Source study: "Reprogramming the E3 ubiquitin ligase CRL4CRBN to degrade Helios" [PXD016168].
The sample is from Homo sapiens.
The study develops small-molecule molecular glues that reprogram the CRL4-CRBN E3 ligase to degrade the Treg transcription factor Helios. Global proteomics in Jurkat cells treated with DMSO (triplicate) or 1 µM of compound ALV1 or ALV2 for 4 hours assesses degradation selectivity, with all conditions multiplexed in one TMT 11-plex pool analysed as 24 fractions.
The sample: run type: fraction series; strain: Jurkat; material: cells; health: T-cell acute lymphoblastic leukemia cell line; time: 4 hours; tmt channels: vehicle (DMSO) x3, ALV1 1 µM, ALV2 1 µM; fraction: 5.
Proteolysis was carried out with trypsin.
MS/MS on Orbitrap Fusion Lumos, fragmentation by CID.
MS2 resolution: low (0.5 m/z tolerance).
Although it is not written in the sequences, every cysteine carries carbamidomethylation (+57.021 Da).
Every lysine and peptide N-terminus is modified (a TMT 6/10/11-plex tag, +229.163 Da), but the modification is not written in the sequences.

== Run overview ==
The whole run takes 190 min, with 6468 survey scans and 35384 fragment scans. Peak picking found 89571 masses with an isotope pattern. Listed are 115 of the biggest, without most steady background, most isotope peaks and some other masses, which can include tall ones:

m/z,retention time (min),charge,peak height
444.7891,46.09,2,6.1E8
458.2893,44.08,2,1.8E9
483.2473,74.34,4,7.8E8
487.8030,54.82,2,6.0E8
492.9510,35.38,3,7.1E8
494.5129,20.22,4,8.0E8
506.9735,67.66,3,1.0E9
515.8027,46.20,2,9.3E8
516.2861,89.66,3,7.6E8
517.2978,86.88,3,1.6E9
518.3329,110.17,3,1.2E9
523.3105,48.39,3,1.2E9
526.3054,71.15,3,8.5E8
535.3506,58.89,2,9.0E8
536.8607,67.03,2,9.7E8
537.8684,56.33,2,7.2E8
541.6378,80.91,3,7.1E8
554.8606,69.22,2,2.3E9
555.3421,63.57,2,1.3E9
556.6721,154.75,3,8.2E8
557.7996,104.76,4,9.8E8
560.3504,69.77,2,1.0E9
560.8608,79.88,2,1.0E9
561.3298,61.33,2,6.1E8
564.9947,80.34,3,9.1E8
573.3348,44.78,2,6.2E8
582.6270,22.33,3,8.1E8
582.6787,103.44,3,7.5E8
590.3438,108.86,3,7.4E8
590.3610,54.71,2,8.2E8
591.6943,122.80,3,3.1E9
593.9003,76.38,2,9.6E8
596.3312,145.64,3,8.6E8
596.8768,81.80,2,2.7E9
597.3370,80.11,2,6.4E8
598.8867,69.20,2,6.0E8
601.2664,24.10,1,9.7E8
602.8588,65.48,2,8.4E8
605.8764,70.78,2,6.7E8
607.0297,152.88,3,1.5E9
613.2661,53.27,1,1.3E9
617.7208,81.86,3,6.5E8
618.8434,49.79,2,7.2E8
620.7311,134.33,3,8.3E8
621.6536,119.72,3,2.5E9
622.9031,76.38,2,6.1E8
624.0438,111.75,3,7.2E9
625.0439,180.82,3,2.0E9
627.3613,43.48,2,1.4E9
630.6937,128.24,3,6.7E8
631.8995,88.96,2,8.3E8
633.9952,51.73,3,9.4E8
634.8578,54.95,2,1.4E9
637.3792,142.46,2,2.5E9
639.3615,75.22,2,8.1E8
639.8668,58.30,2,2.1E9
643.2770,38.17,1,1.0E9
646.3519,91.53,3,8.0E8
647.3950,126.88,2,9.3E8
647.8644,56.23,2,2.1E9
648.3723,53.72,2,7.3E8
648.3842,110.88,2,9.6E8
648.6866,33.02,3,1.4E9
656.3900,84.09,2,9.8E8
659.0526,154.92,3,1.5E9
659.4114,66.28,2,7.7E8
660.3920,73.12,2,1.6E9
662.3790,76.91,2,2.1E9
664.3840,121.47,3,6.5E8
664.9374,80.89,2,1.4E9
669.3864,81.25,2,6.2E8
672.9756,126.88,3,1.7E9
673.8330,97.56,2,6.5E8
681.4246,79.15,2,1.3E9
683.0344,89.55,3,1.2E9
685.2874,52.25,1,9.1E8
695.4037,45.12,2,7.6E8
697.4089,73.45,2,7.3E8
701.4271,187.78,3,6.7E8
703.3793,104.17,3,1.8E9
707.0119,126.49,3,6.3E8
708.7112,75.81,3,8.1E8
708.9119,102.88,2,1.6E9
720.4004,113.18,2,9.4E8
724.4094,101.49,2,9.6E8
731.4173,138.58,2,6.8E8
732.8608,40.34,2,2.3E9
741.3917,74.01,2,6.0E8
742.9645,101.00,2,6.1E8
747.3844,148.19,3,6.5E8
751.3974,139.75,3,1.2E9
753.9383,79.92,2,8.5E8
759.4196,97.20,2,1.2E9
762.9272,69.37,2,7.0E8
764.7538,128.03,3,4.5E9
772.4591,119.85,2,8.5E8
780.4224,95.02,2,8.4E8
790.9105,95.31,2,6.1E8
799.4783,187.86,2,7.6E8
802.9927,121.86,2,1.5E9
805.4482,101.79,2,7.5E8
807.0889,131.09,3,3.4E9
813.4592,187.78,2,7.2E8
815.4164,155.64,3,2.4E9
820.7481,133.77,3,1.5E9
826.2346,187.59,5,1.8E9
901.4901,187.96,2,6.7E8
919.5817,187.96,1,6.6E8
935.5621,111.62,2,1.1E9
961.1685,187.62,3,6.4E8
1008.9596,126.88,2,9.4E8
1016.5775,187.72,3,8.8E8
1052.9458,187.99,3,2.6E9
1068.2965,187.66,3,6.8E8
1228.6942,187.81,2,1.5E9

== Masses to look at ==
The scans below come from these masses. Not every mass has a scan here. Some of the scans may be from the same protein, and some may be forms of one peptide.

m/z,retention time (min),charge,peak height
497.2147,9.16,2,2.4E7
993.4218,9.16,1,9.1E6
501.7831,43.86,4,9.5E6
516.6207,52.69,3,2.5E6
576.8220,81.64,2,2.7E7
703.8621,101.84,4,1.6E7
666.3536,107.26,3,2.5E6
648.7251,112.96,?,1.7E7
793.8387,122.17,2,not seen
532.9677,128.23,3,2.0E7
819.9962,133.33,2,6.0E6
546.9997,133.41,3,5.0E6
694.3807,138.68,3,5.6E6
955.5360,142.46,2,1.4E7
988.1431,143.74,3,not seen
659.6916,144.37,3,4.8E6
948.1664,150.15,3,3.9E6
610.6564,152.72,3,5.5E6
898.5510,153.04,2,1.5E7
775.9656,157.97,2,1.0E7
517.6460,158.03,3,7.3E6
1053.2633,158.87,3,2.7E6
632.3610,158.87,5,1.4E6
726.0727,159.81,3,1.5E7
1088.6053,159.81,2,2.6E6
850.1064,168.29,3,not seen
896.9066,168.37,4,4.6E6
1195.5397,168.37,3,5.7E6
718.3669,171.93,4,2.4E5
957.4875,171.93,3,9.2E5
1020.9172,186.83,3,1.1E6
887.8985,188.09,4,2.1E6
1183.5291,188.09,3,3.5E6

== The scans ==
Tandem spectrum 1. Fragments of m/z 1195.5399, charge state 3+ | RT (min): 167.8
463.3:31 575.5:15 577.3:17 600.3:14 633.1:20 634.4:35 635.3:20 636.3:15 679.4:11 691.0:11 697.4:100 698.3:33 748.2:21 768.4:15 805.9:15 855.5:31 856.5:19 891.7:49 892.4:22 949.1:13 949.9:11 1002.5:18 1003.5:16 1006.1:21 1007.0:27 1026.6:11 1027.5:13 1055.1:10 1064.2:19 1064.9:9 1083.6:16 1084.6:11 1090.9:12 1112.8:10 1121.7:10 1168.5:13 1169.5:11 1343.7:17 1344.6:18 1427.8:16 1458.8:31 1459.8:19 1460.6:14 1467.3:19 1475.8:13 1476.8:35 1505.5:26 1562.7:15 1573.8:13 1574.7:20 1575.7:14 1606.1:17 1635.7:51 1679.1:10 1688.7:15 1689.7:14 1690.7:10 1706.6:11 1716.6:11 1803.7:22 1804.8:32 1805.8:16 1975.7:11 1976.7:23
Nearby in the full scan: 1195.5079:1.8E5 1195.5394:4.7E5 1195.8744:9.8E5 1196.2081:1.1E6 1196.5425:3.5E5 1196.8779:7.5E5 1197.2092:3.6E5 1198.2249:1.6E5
Annotation:
697.4 → y4
891.7 → y14 2+
634.4 → b4
698.3 → y4 isotope
1458.8 → b12
463.3 → y2
855.5 → y6
1803.7 → b15
748.2 → y18 3+ or y11 2+
633.1 → y15 3+ or y9 2+
856.5 → y6 isotope
1467.3 → y25-H2O 2+
1459.8 → b12 isotope
1064.2 → y17 2+
1002.5 → y7
1343.7 → b11
577.3 → b3
1083.6 → b9
1427.8 → y24 2+
768.4 → y5
1688.7 → b14
575.5 → y8 2+
600.3 → y3
1689.7 → b14 isotope
1573.8 → b13
949.1 → y15 2+
679.4 → y4-H2O
1026.6 → b8
1084.6 → b9 isotope
1055.1 → y17-H2O 2+
1121.7 → y18 2+
Leading candidate: SPYGPPPTGLFDDDDGDDDDDFFSAPHSK
Certainty: high, 99%
Protein: WASH complex subunit 2A (WASHC2A, Q641Q2) (or a close relative)

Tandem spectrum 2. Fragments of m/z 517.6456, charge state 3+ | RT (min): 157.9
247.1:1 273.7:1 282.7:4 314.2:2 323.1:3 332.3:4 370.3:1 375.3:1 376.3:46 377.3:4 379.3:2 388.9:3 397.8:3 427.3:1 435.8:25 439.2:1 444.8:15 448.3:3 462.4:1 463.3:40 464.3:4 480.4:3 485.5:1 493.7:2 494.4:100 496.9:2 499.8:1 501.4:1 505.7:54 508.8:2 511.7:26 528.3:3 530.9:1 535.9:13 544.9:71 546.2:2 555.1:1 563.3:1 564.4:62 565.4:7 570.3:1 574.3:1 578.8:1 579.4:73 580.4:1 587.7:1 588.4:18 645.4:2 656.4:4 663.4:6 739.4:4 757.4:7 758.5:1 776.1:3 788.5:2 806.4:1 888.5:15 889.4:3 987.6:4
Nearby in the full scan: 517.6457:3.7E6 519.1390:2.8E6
Annotation:
494.4 → b7 2+
579.4 → b9-H2O 2+
544.9 → b8 2+
564.4 → y3
376.3 → y1
463.3 → y2
511.7 → parent-H2O 3+
435.8 → b6-H2O 2+
588.4 → b9 2+
888.5 → b6
444.8 → b6 2+
535.9 → b8-H2O 2+
757.4 → b5
565.4 → y3 isotope
663.4 → y4
656.4 → b4
464.3 → y2 isotope
332.3 → y4 2+
377.3 → y1 isotope
987.6 → b7
282.7 → y3 2+
739.4 → b5-H2O
889.4 → b6 isotope
397.8 → y5 2+
388.9 → y5-H2O 2+
448.3 → y6 2+
645.4 → y4-H2O
758.5 → b5 isotope
Leading candidate: VDLVTMVTSK
Certainty: high, 99%
Protein: Glutamine-dependent NAD(+) synthetase (NADSYN1, Q6IA69)

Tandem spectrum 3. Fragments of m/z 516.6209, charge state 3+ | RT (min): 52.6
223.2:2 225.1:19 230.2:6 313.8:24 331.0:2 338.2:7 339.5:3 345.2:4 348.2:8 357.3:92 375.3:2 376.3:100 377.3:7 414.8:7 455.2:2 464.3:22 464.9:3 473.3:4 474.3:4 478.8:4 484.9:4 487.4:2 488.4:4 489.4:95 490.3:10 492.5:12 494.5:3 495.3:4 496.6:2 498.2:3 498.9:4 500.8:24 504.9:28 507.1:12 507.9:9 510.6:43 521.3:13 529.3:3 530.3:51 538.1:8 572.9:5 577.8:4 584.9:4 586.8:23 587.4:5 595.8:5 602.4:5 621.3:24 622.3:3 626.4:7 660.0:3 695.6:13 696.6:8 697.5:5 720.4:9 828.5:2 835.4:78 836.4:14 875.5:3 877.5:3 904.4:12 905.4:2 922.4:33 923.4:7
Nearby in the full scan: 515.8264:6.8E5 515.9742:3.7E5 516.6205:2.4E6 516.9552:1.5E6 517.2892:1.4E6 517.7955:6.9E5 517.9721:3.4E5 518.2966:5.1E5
Annotation:
376.3 → y1
489.4 → y2
357.3 → y4 2+
835.4 → b5
530.3 → b7 2+
510.6 → parent-H2O 3+
922.4 → b6
313.8 → y3 2+
621.3 → b3
586.8 → b8 2+
464.3 → a2 or y6 2+
836.4 → b5 isotope
521.3 → b7-H2O 2+
904.4 → b6-H2O
490.3 → y2 isotope
720.4 → b4
348.2 → y4-H2O 2+
626.4 → y3
377.3 → y1 isotope
414.8 → y5 2+
923.4 → b6 isotope
602.4 → y8 2+
345.2 → b1
622.3 → b3 isotope
905.4 → b6-H2O isotope
828.5 → y5
Leading candidate: DFEVDSHIK
Certainty: high, 99%
Protein: DENN domain-containing protein 3 (DENND3, A2RUS2)

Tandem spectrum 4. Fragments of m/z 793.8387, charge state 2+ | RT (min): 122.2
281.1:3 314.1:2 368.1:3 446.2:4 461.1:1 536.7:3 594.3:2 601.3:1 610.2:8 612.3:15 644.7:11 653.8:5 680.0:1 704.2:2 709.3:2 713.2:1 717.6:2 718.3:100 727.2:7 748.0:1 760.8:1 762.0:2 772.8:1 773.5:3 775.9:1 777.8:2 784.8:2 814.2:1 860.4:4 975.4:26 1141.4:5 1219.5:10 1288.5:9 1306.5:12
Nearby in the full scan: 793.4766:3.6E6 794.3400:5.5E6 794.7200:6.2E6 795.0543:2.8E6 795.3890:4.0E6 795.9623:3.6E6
Annotation:
975.4 → b7
612.3 → y5
1306.5 → b10
1219.5 → b9
1288.5 → b10-H2O
727.2 → y6
1141.4 → y10
446.2 → b2
860.4 → b6
281.1 → y2
368.1 → y3
773.5 → b5
709.3 → y6-H2O
594.3 → y5-H2O
Leading candidate: SEPDDSDPFSFD
Certainty: high, 99%
Protein: Nucleosome assembly protein 1-like 1 (NAP1L1, P55209)

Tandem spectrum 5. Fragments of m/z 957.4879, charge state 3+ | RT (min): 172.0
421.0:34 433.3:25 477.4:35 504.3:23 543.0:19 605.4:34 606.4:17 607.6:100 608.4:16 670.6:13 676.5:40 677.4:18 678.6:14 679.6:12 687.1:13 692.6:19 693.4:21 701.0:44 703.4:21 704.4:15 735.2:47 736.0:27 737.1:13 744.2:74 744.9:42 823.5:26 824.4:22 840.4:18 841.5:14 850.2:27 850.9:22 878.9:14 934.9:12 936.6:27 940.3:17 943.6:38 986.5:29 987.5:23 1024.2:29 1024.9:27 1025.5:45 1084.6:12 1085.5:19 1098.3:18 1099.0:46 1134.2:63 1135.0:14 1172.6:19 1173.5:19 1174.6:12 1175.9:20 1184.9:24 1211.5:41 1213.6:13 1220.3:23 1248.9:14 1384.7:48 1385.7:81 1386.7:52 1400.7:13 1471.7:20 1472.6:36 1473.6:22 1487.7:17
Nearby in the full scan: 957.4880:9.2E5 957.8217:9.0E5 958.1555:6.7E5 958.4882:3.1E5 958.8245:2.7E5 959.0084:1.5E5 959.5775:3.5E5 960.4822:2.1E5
Annotation:
607.6 → b9 2+
744.2 → b11 2+
1134.2 → y18 2+
1384.7 → y11
676.5 → y5
477.4 → b7 2+
421.0 → b6 2+
605.4 → y4
986.5 → y7
850.2 → b13 2+
823.5 → y6
433.3 → y2
504.3 → y3
703.4 → b5
1471.7 → y12
543.0 → b8 2+
1172.6 → y9
1098.3 → b17 2+
840.4 → b6
677.4 → y5 isotope
606.4 → y4 isotope
878.9 → b14 2+
1213.6 → b9
1084.6 → b8 or y17 2+
Leading candidate: TSVSVHLMEWSPDGEYFATAGK
Certainty: high, 99%
Protein: DmX-like protein 2 (DMXL2, Q8TDJ6)

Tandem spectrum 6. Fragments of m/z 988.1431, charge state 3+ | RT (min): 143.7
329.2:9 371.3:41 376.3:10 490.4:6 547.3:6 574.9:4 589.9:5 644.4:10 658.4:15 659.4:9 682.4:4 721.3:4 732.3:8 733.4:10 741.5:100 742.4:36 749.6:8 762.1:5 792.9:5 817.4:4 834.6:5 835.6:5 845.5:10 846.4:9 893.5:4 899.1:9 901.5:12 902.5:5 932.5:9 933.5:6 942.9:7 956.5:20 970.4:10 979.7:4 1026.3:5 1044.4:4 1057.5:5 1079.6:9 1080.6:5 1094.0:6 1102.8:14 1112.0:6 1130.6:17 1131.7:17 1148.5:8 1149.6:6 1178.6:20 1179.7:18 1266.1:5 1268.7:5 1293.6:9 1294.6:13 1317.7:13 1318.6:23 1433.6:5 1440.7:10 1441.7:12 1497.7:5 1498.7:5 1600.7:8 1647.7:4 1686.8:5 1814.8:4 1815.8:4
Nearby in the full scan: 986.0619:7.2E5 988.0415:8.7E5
Annotation:
741.5 → y6
371.3 → y6 2+
742.4 → y6 isotope
1178.6 → b9
1179.7 → b9 isotope
1317.7 → y23 2+
901.5 → y7
733.4 → y12 2+
376.3 → y1
1440.7 → b11
644.4 → y5
970.4 → y8-H2O
1293.6 → b10
932.5 → b7
329.2 → b1
899.1 → b15-H2O 2+
1079.6 → b8
749.6 → b12 2+
1148.5 → y9
942.9 → y16 2+
547.3 → y4
490.4 → y3
1149.6 → y9 isotope
1112.0 → b18 2+
762.1 → y13 2+
902.5 → y7 isotope
835.6 → y14 2+
1497.7 → b12
1498.7 → b12 isotope
1080.6 → b8 isotope
792.9 → b13 2+
682.4 → b5
1814.8 → b15
574.9 → y9 2+
1815.8 → b15 isotope
Leading candidate: VPAGQSYFVDFGSTECSCPPGGGK
Certainty: high, 99%
Protein: Fibulin-2 (FBLN2, P98095)

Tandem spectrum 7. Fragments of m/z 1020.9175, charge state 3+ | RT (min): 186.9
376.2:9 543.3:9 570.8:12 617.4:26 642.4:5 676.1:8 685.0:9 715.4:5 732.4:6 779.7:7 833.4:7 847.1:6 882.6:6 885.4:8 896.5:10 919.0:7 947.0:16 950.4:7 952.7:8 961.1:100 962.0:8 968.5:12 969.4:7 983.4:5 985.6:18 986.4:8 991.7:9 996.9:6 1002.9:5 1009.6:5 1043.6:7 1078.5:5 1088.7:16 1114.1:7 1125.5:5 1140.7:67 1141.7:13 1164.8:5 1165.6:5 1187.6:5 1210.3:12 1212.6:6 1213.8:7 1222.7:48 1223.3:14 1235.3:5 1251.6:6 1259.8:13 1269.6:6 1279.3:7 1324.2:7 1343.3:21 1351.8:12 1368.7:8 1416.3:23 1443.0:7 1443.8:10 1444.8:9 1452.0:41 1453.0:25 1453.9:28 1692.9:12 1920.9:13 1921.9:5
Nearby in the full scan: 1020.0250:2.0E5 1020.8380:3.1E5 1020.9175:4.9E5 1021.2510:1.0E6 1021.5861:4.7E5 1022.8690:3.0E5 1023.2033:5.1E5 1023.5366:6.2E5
Annotation:
961.1 → b15 2+
1140.7 → y8
1222.7 → b20 2+
617.4 → y3
1343.3 → b22 2+
1088.7 → y17 2+
1259.8 → y20 2+
1141.7 → y8 isotope
1920.9 → b15
1210.3 → y19 2+
1351.8 → y10-NH3 or b10-NH3
968.5 → b7-H2O
570.8 → y8 2+
1692.9 → y13 or b13
896.5 → b14 2+
376.2 → y1
543.3 → b3
685.0 → b10 2+ or y10 2+
1368.7 → b10 or y10
885.4 → b6
1324.2 → y21 2+
1279.3 → b21 2+
1043.6 → y7
1213.8 → b20-H2O 2+
833.4 → y5
732.4 → y4
1212.6 → b9
1921.9 → b15 isotope
642.4 → b4
1165.6 → b19 2+
715.4 → y4-NH3
1009.6 → b16 2+
Leading candidate: PSEVNETILRPLNVEPPLTDLQK
Certainty: high, 99%
Protein: Cell division cycle 5-like protein (CDC5L, Q99459)

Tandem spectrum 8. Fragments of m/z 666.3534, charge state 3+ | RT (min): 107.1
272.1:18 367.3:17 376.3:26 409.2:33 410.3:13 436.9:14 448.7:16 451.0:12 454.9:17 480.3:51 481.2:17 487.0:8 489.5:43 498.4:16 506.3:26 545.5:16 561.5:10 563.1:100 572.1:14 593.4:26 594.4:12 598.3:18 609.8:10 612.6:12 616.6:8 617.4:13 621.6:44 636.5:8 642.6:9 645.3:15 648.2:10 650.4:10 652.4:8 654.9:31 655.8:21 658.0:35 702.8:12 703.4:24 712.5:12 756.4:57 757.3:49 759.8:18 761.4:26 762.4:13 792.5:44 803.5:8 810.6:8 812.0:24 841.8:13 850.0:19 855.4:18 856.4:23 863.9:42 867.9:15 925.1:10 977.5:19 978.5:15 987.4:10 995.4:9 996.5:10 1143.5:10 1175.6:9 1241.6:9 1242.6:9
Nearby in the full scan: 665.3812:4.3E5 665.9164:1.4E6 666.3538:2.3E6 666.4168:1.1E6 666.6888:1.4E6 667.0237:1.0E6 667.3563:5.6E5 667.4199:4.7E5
Annotation:
563.1 → b8-H2O 2+
756.4 → y6
480.3 → y4
621.6 → b9 2+
489.5 → y12 3+ or b7-H2O 2+
863.9 → b13 2+
409.2 → y3
761.4 → b5
593.4 → y5
977.5 → b7-H2O
855.4 → y7
272.1 → y2
481.2 → y4 isotope
545.5 → y9 2+
498.4 → b7 2+
978.5 → b7-H2O isotope
572.1 → b8 2+
762.4 → b5 isotope
612.6 → b9-H2O 2+
702.8 → b10 2+
594.4 → y5 isotope
995.4 → b7
1241.6 → b9
Leading candidate: QSSTQFSFVYLAHPR
Certainty: high, 99%
Protein: DmX-like protein 2 (DMXL2, Q8TDJ6)

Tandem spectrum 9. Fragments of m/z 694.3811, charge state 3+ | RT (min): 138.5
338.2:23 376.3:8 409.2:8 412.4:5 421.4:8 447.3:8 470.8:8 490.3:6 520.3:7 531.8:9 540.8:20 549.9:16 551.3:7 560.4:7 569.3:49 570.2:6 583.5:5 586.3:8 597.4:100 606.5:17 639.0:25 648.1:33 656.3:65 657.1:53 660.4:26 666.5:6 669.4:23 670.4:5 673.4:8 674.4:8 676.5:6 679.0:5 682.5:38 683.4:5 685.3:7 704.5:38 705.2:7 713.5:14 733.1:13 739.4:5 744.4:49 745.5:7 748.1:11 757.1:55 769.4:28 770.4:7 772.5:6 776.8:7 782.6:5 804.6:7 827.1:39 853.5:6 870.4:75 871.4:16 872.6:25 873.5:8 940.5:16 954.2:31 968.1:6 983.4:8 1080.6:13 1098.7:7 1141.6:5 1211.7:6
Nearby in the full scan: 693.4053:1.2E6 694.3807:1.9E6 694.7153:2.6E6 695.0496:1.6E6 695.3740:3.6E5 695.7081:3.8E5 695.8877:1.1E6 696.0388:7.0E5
Annotation:
597.4 → b11-H2O 2+
870.4 → y7
656.3 → y5
757.1 → b14 2+
744.4 → b6
569.3 → y4
704.5 → b13-H2O 2+
648.1 → b12-H2O 2+
954.2 → b17 2+
769.4 → y6
660.4 → y12-H2O 2+
872.6 → b16 2+
669.4 → y12 2+
338.2 → y2
540.8 → b10-H2O 2+
606.5 → b11 2+
940.5 → b8
549.9 → b10 2+
871.4 → y7 isotope
713.5 → b13 2+
1080.6 → b10-H2O
748.1 → b14-H2O 2+
470.8 → b8 2+
586.3 → b4
409.2 → y3
983.4 → y8
1098.7 → b10
745.5 → b6 isotope
551.3 → y4-H2O
770.4 → y6 isotope
853.5 → y7-NH3
490.3 → b9-H2O 2+
570.2 → y4 isotope
1211.7 → b11
1141.6 → y10
739.4 → y14-H2O 2+
Leading candidate: VGTVGTPVGTITLSCAYR
Certainty: high, 99%
Protein: Autophagy-related protein 13 (ATG13, O75143)

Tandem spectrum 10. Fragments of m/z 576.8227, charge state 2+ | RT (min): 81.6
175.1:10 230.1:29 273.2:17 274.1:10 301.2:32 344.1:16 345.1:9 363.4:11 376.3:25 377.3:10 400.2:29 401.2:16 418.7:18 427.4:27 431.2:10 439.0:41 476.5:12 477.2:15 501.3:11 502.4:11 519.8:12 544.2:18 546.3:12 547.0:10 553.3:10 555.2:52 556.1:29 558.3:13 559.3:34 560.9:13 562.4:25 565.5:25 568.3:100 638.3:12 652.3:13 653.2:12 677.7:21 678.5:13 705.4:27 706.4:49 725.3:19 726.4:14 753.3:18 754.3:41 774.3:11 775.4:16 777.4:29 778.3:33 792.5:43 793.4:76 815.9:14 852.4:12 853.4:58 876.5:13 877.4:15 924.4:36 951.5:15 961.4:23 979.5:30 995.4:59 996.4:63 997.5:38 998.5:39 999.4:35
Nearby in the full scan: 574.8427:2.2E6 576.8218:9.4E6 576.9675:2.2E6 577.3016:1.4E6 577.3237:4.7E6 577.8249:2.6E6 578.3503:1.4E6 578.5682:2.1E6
Annotation:
792.5 → b6
301.2 → b1
400.2 → b2
705.4 → b5
753.3 → y6
273.2 → a1
344.1 → y2-NH3
558.3 → b4
652.3 → y5
852.4 → y7
774.3 → b6-H2O
501.3 → b3
175.1 → y1
431.2 → y3-NH3
Leading candidate: AVTGFSWR
Certainty: high, 99%
Protein: DmX-like protein 2 (DMXL2, Q8TDJ6)

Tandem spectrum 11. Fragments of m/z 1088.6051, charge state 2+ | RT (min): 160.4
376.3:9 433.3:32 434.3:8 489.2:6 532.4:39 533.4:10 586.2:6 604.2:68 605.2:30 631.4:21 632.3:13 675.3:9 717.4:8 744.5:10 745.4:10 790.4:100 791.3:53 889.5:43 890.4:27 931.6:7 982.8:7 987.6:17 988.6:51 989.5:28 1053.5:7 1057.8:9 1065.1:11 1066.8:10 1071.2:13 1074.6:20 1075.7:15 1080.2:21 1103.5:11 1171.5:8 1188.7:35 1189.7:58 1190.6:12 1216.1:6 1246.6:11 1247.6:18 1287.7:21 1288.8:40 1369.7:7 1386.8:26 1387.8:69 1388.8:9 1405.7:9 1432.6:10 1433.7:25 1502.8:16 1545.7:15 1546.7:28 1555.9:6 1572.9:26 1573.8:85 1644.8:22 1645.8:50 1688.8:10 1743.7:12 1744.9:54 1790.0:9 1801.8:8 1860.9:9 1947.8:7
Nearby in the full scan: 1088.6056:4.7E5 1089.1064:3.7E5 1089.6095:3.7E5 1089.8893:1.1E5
Annotation:
790.4 → b6
604.2 → b4
1189.7 → b10
791.3 → b6 isotope
988.6 → b8
889.5 → b7
532.4 → y3
1188.7 → y9
433.3 → y2
605.2 → b4 isotope
989.5 → b8 isotope
890.4 → b7 isotope
1572.9 → y13
1386.8 → y11
1644.8 → b14
1287.7 → y10
631.4 → y4
1074.6 → y8
987.6 → y7
1075.7 → y8 isotope
1545.7 → b13
1190.6 → b10 isotope
1246.6 → b11
533.4 → y3 isotope
744.5 → y5
1432.6 → b12
675.3 → b5
376.3 → y1
1171.5 → b10-H2O
434.3 → y2 isotope
1369.7 → y11-NH3
586.2 → b4-H2O
489.2 → b3
1555.9 → y13-NH3
Leading candidate: SATDADVVNSGWLVVGK
Certainty: high, 99%
Protein: Golgi-specific brefeldin A-resistance guanine nucleotide exchange factor 1 (GBF1, Q92538)

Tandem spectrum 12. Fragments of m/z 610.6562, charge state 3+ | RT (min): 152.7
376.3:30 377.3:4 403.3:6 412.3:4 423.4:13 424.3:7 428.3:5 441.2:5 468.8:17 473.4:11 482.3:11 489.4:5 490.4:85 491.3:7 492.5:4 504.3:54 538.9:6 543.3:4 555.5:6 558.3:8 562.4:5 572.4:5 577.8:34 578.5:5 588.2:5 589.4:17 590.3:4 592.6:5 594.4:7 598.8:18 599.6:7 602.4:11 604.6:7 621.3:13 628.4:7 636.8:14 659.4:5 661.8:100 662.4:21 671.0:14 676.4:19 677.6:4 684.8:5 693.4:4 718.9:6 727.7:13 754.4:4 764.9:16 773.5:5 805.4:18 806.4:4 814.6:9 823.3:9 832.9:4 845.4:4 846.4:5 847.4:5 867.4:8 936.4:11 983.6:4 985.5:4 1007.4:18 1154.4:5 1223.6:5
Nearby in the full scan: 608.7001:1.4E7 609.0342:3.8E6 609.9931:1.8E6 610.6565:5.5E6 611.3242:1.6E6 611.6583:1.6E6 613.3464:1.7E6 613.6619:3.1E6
Annotation:
661.8 → b10-H2O 2+
490.4 → y2
504.3 → b7 2+
577.8 → b8 2+
376.3 → y1
676.4 → y4
805.4 → b5 or y5-H2O
1007.4 → b7
468.8 → b6 2+
589.4 → y3
671.0 → b10 2+
621.3 → b9 2+
473.4 → y2-NH3
936.4 → b6
823.3 → y5
491.3 → y2 isotope
1223.6 → b9-H2O
428.3 → b2-H2O
572.4 → y3-NH3
659.4 → y4-NH3
677.6 → y4 isotope
412.3 → y5 2+
543.3 → b3-H2O
377.3 → y1 isotope
590.3 → y3 isotope
Leading candidate: ESDMIMAFSVNK
Certainty: high, 99%
Protein: DmX-like protein 2 (DMXL2, Q8TDJ6)

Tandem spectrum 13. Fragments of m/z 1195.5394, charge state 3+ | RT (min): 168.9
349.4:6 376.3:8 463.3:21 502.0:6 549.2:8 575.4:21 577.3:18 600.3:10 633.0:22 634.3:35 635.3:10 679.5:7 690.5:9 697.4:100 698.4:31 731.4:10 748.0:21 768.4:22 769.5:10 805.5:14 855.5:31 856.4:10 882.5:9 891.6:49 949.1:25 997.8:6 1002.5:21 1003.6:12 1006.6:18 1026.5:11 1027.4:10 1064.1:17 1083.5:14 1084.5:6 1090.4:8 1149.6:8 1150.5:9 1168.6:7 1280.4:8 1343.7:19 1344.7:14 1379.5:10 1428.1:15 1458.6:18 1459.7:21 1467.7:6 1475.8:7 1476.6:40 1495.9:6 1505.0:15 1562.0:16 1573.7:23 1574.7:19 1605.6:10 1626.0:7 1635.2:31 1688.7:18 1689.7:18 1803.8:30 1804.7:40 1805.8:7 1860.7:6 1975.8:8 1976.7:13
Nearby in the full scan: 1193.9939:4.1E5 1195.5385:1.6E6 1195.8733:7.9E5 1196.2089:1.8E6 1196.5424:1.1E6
The same precursor as scan 1. The peaks in common include scan 1's y5, y6, y7, y8 2+, y14 2+, y15 2+, y17 2+ and y24 2+.
Annotation:
697.4 → y4
891.6 → y14 2+
1804.7 → b15 isotope
634.3 → b4
1635.2 → y28 2+
855.5 → y6
698.4 → y4 isotope
1803.8 → b15
949.1 → y15 2+
1573.7 → b13
633.0 → y9 2+ or y15 3+
768.4 → y5
463.3 → y2
1002.5 → y7
575.4 → y8 2+
748.0 → y11 2+ or y18 3+
1574.7 → b13 isotope
1343.7 → b11
1689.7 → b14 isotope
1006.6 → y16 2+
1688.7 → b14
1458.6 → b12
577.3 → b3
1064.1 → y17 2+
1562.0 → b27 2+
1428.1 → y24 2+
1505.0 → y26 2+
805.5 → y12 2+
1083.5 → b9
1344.7 → b11 isotope
1003.6 → y7 isotope
1026.5 → b8
1379.5 → y23 2+ or y10
1605.6 → b28 2+
635.3 → b4 isotope
856.4 → y6 isotope
731.4 → b5
769.5 → y5 isotope
600.3 → y3
882.5 → y14-H2O 2+
690.5 → y10 2+
376.3 → y1
1090.4 → y28 3+
1149.6 → y8
1280.4 → y21 2+
549.2 → a3
1975.8 → b17
679.5 → y4-H2O
1168.6 → a10
502.0 → y7 2+
1084.5 → b9 isotope
349.4 → y4 2+
1860.7 → b16
Leading candidate: SPYGPPPTGLFDDDDGDDDDDFFSAPHSK
Certainty: high, 99%
Protein: WASH complex subunit 2A (WASHC2A, Q641Q2) (or a close relative)

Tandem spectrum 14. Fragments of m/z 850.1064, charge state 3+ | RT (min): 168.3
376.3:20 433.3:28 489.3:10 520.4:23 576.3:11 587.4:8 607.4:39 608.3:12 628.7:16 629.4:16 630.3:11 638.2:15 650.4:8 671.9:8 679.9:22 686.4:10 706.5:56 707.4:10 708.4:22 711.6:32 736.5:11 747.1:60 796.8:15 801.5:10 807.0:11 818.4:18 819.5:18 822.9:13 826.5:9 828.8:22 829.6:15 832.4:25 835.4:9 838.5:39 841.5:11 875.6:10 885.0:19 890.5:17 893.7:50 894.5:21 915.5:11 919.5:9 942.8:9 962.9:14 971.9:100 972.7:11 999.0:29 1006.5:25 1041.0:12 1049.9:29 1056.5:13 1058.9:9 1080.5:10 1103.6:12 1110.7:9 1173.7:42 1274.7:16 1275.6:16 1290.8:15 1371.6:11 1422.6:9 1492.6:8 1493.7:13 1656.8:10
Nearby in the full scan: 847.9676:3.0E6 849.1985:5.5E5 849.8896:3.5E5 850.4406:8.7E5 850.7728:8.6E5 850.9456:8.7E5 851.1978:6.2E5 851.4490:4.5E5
Annotation:
971.9 → b16 2+
747.1 → b12 2+
607.4 → y4
711.6 → b11 2+
433.3 → y2
520.4 → y3
828.8 → b13 2+
708.4 → y5
894.5 → y15-H2O 2+
376.3 → y1
818.4 → y6-H2O
1274.7 → y10 or b10
638.2 → y10 2+ or b10 2+
1056.5 → y8
608.3 → y4 isotope
686.4 → b4
1058.9 → b18 2+
Leading candidate: DVLEGYN(-17.03)GTIFAYGQTSSGK
Certainty: very low, 30%
Protein: Kinesin-1 heavy chain (KIF5B, P33176) (or a close relative), if the peptide is right

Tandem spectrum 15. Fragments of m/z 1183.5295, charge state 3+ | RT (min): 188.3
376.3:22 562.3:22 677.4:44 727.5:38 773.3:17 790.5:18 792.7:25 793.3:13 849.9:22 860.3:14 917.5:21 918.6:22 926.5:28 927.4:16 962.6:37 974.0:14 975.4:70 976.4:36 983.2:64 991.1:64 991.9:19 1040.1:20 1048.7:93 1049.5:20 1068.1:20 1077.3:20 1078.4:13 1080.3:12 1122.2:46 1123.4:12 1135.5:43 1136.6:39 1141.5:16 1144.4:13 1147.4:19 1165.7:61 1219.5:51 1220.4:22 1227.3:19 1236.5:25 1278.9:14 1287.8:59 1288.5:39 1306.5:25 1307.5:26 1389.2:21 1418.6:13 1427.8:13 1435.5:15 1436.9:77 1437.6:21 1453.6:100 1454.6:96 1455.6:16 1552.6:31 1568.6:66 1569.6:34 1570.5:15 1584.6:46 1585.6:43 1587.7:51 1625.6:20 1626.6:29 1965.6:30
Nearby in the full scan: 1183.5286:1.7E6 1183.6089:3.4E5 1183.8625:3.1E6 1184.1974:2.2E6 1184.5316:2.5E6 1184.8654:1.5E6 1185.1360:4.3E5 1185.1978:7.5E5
Against scan 4, this peptide measures about 1961.90 Da heavier. Shared peaks include that scan's b5, b6, b7, b9 and b10.
Annotation:
1453.6 → b11 or y10
1048.7 → y16 2+ or b17 2+
1436.9 → b24 2+
975.4 → b7
1568.6 → b12
983.2 → b16 2+
991.1 → y15 2+
1165.7 → y18 2+
1287.8 → y20 2+
1219.5 → b9
1122.2 → y17 2+
1584.6 → y11
677.4 → y3
1135.5 → y7
1585.6 → y11 isotope
1288.5 → b10-H2O
1136.6 → y7 isotope
727.5 → y10 2+ or b11 2+
962.6 → y14 2+
976.4 → b7 isotope
1569.6 → b12 isotope
1552.6 → y25 2+
926.5 → b15 2+
1307.5 → b22-H2O 2+ or b22-NH3 2+
1236.5 → y8
1306.5 → b10
376.3 → y1
918.6 → y5
849.9 → y12 2+
562.3 → y2
1220.4 → b9 isotope
917.5 → b15-H2O 2+
1437.6 → y23-NH3 2+ or y23-H2O 2+
1077.3 → b18 2+
1625.6 → b13
1068.1 → b18-H2O 2+
790.5 → y4
773.3 → b5
1435.5 → b11-H2O or y10-H2O
860.3 → b6
974.0 → b16-H2O 2+
1427.8 → b24-H2O 2+
793.3 → y11 2+
Leading candidate: SEPDDSDPFSFDGPEIMGCTGCQIDWK
Certainty: high, 99%
Protein: Nucleosome assembly protein 1-like 1 (NAP1L1, P55209)

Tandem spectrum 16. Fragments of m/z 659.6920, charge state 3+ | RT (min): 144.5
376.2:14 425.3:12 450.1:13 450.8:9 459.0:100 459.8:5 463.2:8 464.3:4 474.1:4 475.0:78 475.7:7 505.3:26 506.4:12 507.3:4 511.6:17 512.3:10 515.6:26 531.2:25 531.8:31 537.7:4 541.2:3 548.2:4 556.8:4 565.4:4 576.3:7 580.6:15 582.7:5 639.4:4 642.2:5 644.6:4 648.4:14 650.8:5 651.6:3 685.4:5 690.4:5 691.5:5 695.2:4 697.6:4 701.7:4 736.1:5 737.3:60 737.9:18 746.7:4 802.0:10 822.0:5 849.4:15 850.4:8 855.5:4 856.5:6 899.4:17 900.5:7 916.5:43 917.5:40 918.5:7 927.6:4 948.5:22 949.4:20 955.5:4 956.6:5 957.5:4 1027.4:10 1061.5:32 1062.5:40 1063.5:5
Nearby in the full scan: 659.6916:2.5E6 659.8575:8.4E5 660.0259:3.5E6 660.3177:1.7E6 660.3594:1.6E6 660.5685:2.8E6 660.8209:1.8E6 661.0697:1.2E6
Annotation:
459.0 → y6 2+
475.0 → b6 2+
737.3 → b11 2+
916.5 → y6
1061.5 → b7
505.3 → y2
515.6 → y7 2+
531.2 → b7 2+
948.5 → b6
899.4 → y6-NH3
849.4 → b5
376.2 → y1
425.3 → b5 2+
850.4 → b5 isotope
576.3 → y3
900.5 → y6-NH3 isotope
690.4 → y4
Leading candidate: N(+0.98)DFEIVLPENAEK
Certainty: fairly high, 95%
Protein: Cell division cycle 5-like protein (CDC5L, Q99459)

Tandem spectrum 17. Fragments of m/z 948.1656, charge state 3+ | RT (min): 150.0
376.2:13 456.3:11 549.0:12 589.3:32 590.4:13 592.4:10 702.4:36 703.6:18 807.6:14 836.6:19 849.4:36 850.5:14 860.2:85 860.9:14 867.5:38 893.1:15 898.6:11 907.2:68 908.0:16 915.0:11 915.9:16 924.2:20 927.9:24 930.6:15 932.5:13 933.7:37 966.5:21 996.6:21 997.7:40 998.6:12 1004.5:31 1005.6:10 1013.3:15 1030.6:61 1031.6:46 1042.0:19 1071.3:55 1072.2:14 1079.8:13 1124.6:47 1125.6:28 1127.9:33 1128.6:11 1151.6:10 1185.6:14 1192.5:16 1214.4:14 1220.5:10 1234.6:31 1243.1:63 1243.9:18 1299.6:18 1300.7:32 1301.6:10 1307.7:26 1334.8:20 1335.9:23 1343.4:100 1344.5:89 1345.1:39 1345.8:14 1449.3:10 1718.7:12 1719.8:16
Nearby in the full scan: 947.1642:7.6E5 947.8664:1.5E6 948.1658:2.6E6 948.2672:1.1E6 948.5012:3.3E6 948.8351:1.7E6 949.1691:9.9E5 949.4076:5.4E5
Annotation:
860.2 → y13 2+
907.2 → b13 2+
1243.1 → y19 2+
1030.6 → y7
1071.3 → y16 2+
1124.6 → b7
1031.6 → y7 isotope
997.7 → y15 2+
702.4 → b4
849.4 → b5
1127.9 → y17 2+
589.3 → b3
1004.5 → b15 2+
1125.6 → b7 isotope
996.6 → b6
924.2 → y14 2+
836.6 → y5
1192.5 → y18 2+
850.5 → b5 isotope
376.2 → y1
590.4 → b3 isotope
915.0 → y14-H2O 2+
592.4 → y3
Leading candidate: ETEIFFQPSQGYRPPPFSEK
Certainty: high, 99%
Protein: DmX-like protein 2 (DMXL2, Q8TDJ6)

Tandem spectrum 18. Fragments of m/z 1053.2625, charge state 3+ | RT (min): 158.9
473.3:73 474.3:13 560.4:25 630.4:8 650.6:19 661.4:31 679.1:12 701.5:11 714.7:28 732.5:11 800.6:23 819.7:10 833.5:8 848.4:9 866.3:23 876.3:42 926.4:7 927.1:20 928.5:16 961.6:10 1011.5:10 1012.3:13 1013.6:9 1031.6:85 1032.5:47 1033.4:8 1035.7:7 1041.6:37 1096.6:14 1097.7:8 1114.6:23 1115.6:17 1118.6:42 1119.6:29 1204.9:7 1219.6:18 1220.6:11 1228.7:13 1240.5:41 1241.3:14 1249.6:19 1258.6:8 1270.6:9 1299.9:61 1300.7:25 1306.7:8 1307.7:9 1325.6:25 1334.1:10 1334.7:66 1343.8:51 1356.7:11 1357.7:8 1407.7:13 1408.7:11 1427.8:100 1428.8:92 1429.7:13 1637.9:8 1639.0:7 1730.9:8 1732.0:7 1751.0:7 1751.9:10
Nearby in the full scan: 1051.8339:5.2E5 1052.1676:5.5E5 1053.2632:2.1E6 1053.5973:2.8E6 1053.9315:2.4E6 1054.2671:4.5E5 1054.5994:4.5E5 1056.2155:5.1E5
Annotation:
1427.8 → b13
1428.8 → b13 isotope
1031.6 → y8
473.3 → y2
1299.9 → b25 2+
1032.5 → y8 isotope
876.3 → b16 2+
1118.6 → y9
661.4 → y4
1119.6 → y9 isotope
560.4 → y3
866.3 → y15 2+
1114.6 → b9
800.6 → b6
650.6 → b11 2+
1249.6 → b24 2+
1219.6 → y10
928.5 → b7
1096.6 → b9-H2O
474.3 → y2 isotope
1407.7 → y12
1228.7 → b10
701.5 → b5
1356.7 → b12
1408.7 → y12 isotope
1220.6 → y10 isotope
732.5 → y5
819.7 → b15 2+
1011.5 → b19-H2O 2+
1013.6 → y8-H2O or y19-H2O 2+
1357.7 → b12 isotope
1306.7 → y11
630.4 → b4
833.5 → y6
1730.9 → y15
1637.9 → b15
1751.0 → b16
1639.0 → b15 isotope
1204.9 → b23-H2O 2+
1732.0 → y15 isotope
926.4 → b17 2+
Leading candidate: ISTVAVQSVNAGAPLITSTSPTTATSPK
Certainty: high, 99%
Protein: ETS-related transcription factor Elf-2 (ELF2, Q15723)

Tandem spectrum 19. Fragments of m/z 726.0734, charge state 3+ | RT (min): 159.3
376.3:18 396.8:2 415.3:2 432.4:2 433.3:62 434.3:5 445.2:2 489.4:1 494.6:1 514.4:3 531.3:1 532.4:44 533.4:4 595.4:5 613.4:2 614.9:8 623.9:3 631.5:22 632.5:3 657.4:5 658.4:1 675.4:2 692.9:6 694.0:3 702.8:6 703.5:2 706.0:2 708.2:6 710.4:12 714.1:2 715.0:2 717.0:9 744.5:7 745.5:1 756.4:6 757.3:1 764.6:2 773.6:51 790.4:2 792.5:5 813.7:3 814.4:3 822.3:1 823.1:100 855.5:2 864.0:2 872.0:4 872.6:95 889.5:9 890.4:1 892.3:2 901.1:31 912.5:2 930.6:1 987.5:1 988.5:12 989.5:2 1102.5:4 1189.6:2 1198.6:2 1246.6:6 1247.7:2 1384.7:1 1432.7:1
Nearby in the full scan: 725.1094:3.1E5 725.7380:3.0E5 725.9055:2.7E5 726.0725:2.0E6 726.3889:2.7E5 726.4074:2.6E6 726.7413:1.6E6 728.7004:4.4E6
Same neutral mass as scan 11, in a different charge state. Shared peaks include that scan's b10, b11, b12, y1, y2, y3, y4 and y5.
Annotation:
823.1 → b14 2+
872.6 → b15 2+
433.3 → y2
773.6 → b13 2+
532.4 → y3
901.1 → b16 2+
631.5 → y4
376.3 → y1
988.5 → b8
889.5 → b7
717.0 → b12 2+
614.9 → b11-H2O 2+
744.5 → y5
1246.6 → b11
657.4 → b5-H2O
434.3 → y2 isotope
533.4 → y3 isotope
1102.5 → b9
623.9 → b11 2+
514.4 → y3-H2O
632.5 → y4 isotope
790.4 → b6
415.3 → y2-H2O
989.5 → b8 isotope
1189.6 → b10
1247.7 → b11 isotope
675.4 → b5
745.5 → y5 isotope
890.4 → b7 isotope
1432.7 → b12
658.4 → b5-H2O isotope
Leading candidate: SATDADVVNSGWLVVGK
Certainty: high, 99%
Protein: Golgi-specific brefeldin A-resistance guanine nucleotide exchange factor 1 (GBF1, Q92538)

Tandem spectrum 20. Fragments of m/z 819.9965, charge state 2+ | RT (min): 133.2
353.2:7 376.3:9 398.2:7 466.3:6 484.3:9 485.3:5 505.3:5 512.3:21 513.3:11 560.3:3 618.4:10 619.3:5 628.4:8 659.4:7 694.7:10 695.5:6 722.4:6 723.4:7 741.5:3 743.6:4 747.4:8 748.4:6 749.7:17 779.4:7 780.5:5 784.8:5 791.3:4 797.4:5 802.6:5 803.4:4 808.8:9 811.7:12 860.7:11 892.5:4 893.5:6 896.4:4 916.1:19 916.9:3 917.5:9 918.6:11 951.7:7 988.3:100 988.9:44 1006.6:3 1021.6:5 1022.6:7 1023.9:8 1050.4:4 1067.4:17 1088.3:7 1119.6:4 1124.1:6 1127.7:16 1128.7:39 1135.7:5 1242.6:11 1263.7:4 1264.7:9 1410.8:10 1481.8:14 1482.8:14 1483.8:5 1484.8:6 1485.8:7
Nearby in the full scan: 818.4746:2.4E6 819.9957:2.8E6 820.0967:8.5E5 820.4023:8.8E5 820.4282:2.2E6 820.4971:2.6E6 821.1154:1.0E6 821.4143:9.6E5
Annotation:
512.3 → b3
1127.7 → y8
860.7 → y5
618.4 → y3
376.3 → y1
484.3 → a3
917.5 → y6
747.4 → y4
398.2 → b2
779.4 → b6
722.4 → b5
505.3 → y2
619.3 → y3 isotope
1021.6 → b8
1263.7 → b10
892.5 → b7
Leading candidate: PANPLGIEIEK
Certainty: high, 99%
Protein: Exocyst complex component 2 (EXOC2, Q96KP1)

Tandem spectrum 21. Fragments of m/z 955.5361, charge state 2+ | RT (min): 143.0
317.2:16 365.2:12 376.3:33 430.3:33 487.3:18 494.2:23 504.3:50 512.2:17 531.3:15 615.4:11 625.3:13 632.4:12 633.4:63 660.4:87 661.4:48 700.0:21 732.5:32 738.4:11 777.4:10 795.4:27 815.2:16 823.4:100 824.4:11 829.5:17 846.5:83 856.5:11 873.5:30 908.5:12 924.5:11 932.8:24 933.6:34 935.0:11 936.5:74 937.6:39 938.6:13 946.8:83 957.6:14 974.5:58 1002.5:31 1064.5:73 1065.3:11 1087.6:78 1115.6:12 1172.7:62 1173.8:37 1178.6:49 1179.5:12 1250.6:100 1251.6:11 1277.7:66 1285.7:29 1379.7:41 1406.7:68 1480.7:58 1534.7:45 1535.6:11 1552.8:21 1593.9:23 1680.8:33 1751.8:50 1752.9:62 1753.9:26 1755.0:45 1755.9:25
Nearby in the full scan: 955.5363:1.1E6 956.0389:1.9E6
Annotation:
823.4 → b5
1250.6 → y8
660.4 → b4
846.5 → y5
946.8 → parent-H2O 2+
1087.6 → y7
936.5 → b6
1064.5 → b7
1406.7 → b10
1277.7 → b9
633.4 → y3
974.5 → y6
1480.7 → y10
504.3 → y2
1178.6 → b8
661.4 → b4 isotope
1534.7 → b11
1379.7 → y9
937.6 → b6 isotope
376.3 → y1
430.3 → b2
732.5 → y4
795.4 → a5
1593.9 → y11
487.3 → y2-NH3
829.5 → y5-NH3
317.2 → b1
531.3 → b3
957.6 → y6-NH3
632.4 → a4
908.5 → a6
1179.5 → b8 isotope
615.4 → y3-H2O
1535.6 → b11 isotope
1251.6 → y8 isotope
824.4 → b5 isotope
Leading candidate: SLTEYLQNVEQK
Certainty: high, 99%
Protein: Kinesin-1 heavy chain (KIF5B, P33176)

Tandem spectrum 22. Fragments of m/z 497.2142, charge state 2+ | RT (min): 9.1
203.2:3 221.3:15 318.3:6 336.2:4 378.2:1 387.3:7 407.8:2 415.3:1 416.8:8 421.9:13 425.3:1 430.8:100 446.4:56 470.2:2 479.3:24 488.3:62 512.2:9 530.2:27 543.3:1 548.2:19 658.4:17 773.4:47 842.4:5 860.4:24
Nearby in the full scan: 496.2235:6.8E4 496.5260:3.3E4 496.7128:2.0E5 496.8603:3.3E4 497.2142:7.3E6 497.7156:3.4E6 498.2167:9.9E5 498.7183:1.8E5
Relative to scan 4, this peptide measures about 593.25 Da lighter. Shared peaks include scan 4's b2, b5 and b6. Moved by the same mass: scan 4's y10 to 548.2 (y5 here).
Annotation:
488.3 → parent-H2O 2+
446.4 → b2
773.4 → b5
530.2 → y5-H2O
860.4 → b6
548.2 → y5
658.4 → b4
221.3 → y2
318.3 → y3-H2O
842.4 → b6-H2O
336.2 → y3
203.2 → y2-H2O
543.3 → b3
Leading candidate: SEPDDSD
Certainty: high, 99%
Protein: Nucleosome assembly protein 1-like 1 (NAP1L1, P55209)

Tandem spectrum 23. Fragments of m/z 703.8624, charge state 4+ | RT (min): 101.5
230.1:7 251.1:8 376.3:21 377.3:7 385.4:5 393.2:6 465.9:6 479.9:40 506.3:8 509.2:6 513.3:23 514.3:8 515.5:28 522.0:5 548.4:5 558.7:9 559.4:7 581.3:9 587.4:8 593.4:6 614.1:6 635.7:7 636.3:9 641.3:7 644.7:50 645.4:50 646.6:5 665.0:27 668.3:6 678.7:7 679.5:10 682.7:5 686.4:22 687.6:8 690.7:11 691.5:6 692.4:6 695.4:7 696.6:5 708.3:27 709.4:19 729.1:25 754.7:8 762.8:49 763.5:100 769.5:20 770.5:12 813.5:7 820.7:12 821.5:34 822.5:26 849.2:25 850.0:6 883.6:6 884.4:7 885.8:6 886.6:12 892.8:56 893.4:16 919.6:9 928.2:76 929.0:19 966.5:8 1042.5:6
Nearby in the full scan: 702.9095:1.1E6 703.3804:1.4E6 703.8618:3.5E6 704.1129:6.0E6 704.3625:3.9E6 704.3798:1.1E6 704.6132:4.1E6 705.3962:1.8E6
Annotation:
928.2 → y15 2+
892.8 → y14 2+
644.7 → b10 2+
762.8 → y11 2+
479.9 → b6 2+
821.5 → b5
515.5 → b7 2+
708.3 → b4
665.0 → y16 3+
729.1 → b12 2+
849.2 → y13 2+
513.3 → y2
376.3 → y1
769.5 → y5
770.5 → y5 isotope
820.7 → y12 2+
558.7 → b8 2+
514.3 → y2 isotope
587.4 → b9 2+
506.3 → b2
695.4 → y4-NH3
641.3 → y3
377.3 → y1 isotope
393.2 → b1
593.4 → b3
1042.5 → y7
385.4 → y5 2+
522.0 → y7 2+
Leading candidate: YLSDLHASGDPAWQCIGAQHK
Certainty: high, 99%
Protein: Exocyst complex component 2 (EXOC2, Q96KP1)

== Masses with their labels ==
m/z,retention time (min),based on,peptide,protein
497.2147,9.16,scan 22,SEPDDSD,NAP1L1
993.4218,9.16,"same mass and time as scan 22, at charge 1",SEPDDSD,NAP1L1
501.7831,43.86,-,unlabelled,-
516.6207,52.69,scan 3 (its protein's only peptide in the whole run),DFEVDSHIK,DENND3 (rests on one peptide)
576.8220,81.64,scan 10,AVTGFSWR,DMXL2
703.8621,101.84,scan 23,YLSDLHASGDPAWQCIGAQHK,EXOC2
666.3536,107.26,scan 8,QSSTQFSFVYLAHPR,DMXL2
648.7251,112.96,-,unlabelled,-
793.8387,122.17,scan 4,SEPDDSDPFSFD,NAP1L1
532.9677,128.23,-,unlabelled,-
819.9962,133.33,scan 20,PANPLGIEIEK,EXOC2
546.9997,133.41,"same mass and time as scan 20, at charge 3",PANPLGIEIEK,EXOC2
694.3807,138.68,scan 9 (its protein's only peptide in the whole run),VGTVGTPVGTITLSCAYR,ATG13 (rests on one peptide)
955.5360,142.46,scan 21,SLTEYLQNVEQK,KIF5B
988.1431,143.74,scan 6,VPAGQSYFVDFGSTECSCPPGGGK,FBLN2
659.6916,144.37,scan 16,N(+0.98)DFEIVLPENAEK,CDC5L
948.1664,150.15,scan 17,ETEIFFQPSQGYRPPPFSEK,DMXL2
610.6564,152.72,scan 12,ESDMIMAFSVNK,DMXL2
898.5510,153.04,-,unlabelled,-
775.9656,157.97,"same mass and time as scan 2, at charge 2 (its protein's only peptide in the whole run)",VDLVTMVTSK,NADSYN1 (rests on one peptide)
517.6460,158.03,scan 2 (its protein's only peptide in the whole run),VDLVTMVTSK,NADSYN1 (rests on one peptide)
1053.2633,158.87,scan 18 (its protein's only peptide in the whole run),ISTVAVQSVNAGAPLITSTSPTTATSPK,ELF2 (rests on one peptide)
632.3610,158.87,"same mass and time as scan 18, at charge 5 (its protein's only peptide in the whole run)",ISTVAVQSVNAGAPLITSTSPTTATSPK,ELF2 (rests on one peptide)
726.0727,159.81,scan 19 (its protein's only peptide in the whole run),SATDADVVNSGWLVVGK,GBF1 (rests on one peptide)
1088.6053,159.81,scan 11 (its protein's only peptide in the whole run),SATDADVVNSGWLVVGK,GBF1 (rests on one peptide)
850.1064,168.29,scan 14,DVLEGYN(-17.03)GTIFAYGQTSSGK (only a guess),"KIF5B (or a close relative), if the peptide is right"
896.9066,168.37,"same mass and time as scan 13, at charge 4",SPYGPPPTGLFDDDDGDDDDDFFSAPHSK,WASHC2A (or a close relative)
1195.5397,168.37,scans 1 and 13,SPYGPPPTGLFDDDDGDDDDDFFSAPHSK,WASHC2A (or a close relative)
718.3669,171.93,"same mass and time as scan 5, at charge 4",TSVSVHLMEWSPDGEYFATAGK,DMXL2
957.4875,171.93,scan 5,TSVSVHLMEWSPDGEYFATAGK,DMXL2
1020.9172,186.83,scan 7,PSEVNETILRPLNVEPPLTDLQK,CDC5L
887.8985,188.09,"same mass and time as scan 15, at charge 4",SEPDDSDPFSFDGPEIMGCTGCQIDWK,NAP1L1
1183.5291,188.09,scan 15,SEPDDSDPFSFDGPEIMGCTGCQIDWK,NAP1L1

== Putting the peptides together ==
- Scans 4, 15 and 22: 3 peptides of Nucleosome assembly protein 1-like 1 (NAP1L1, P55209). These scans cover residues 237-263 of its 391 residues.
- Scans 5, 8, 10, 12 and 17: 5 peptides of DmX-like protein 2 (DMXL2, Q8TDJ6). These scans cover residues 168-189, 219-241, 872-891 and 2659-2670 of its 3036 residues.
- Scans 7 and 16: 2 peptides of Cell division cycle 5-like protein (CDC5L, Q99459). These scans cover residues 488-500 and 548-570 of its 802 residues.
- Scans 20 and 23: 2 peptides of Exocyst complex component 2 (EXOC2, Q96KP1). These scans cover residues 131-141 and 359-379 of its 924 residues.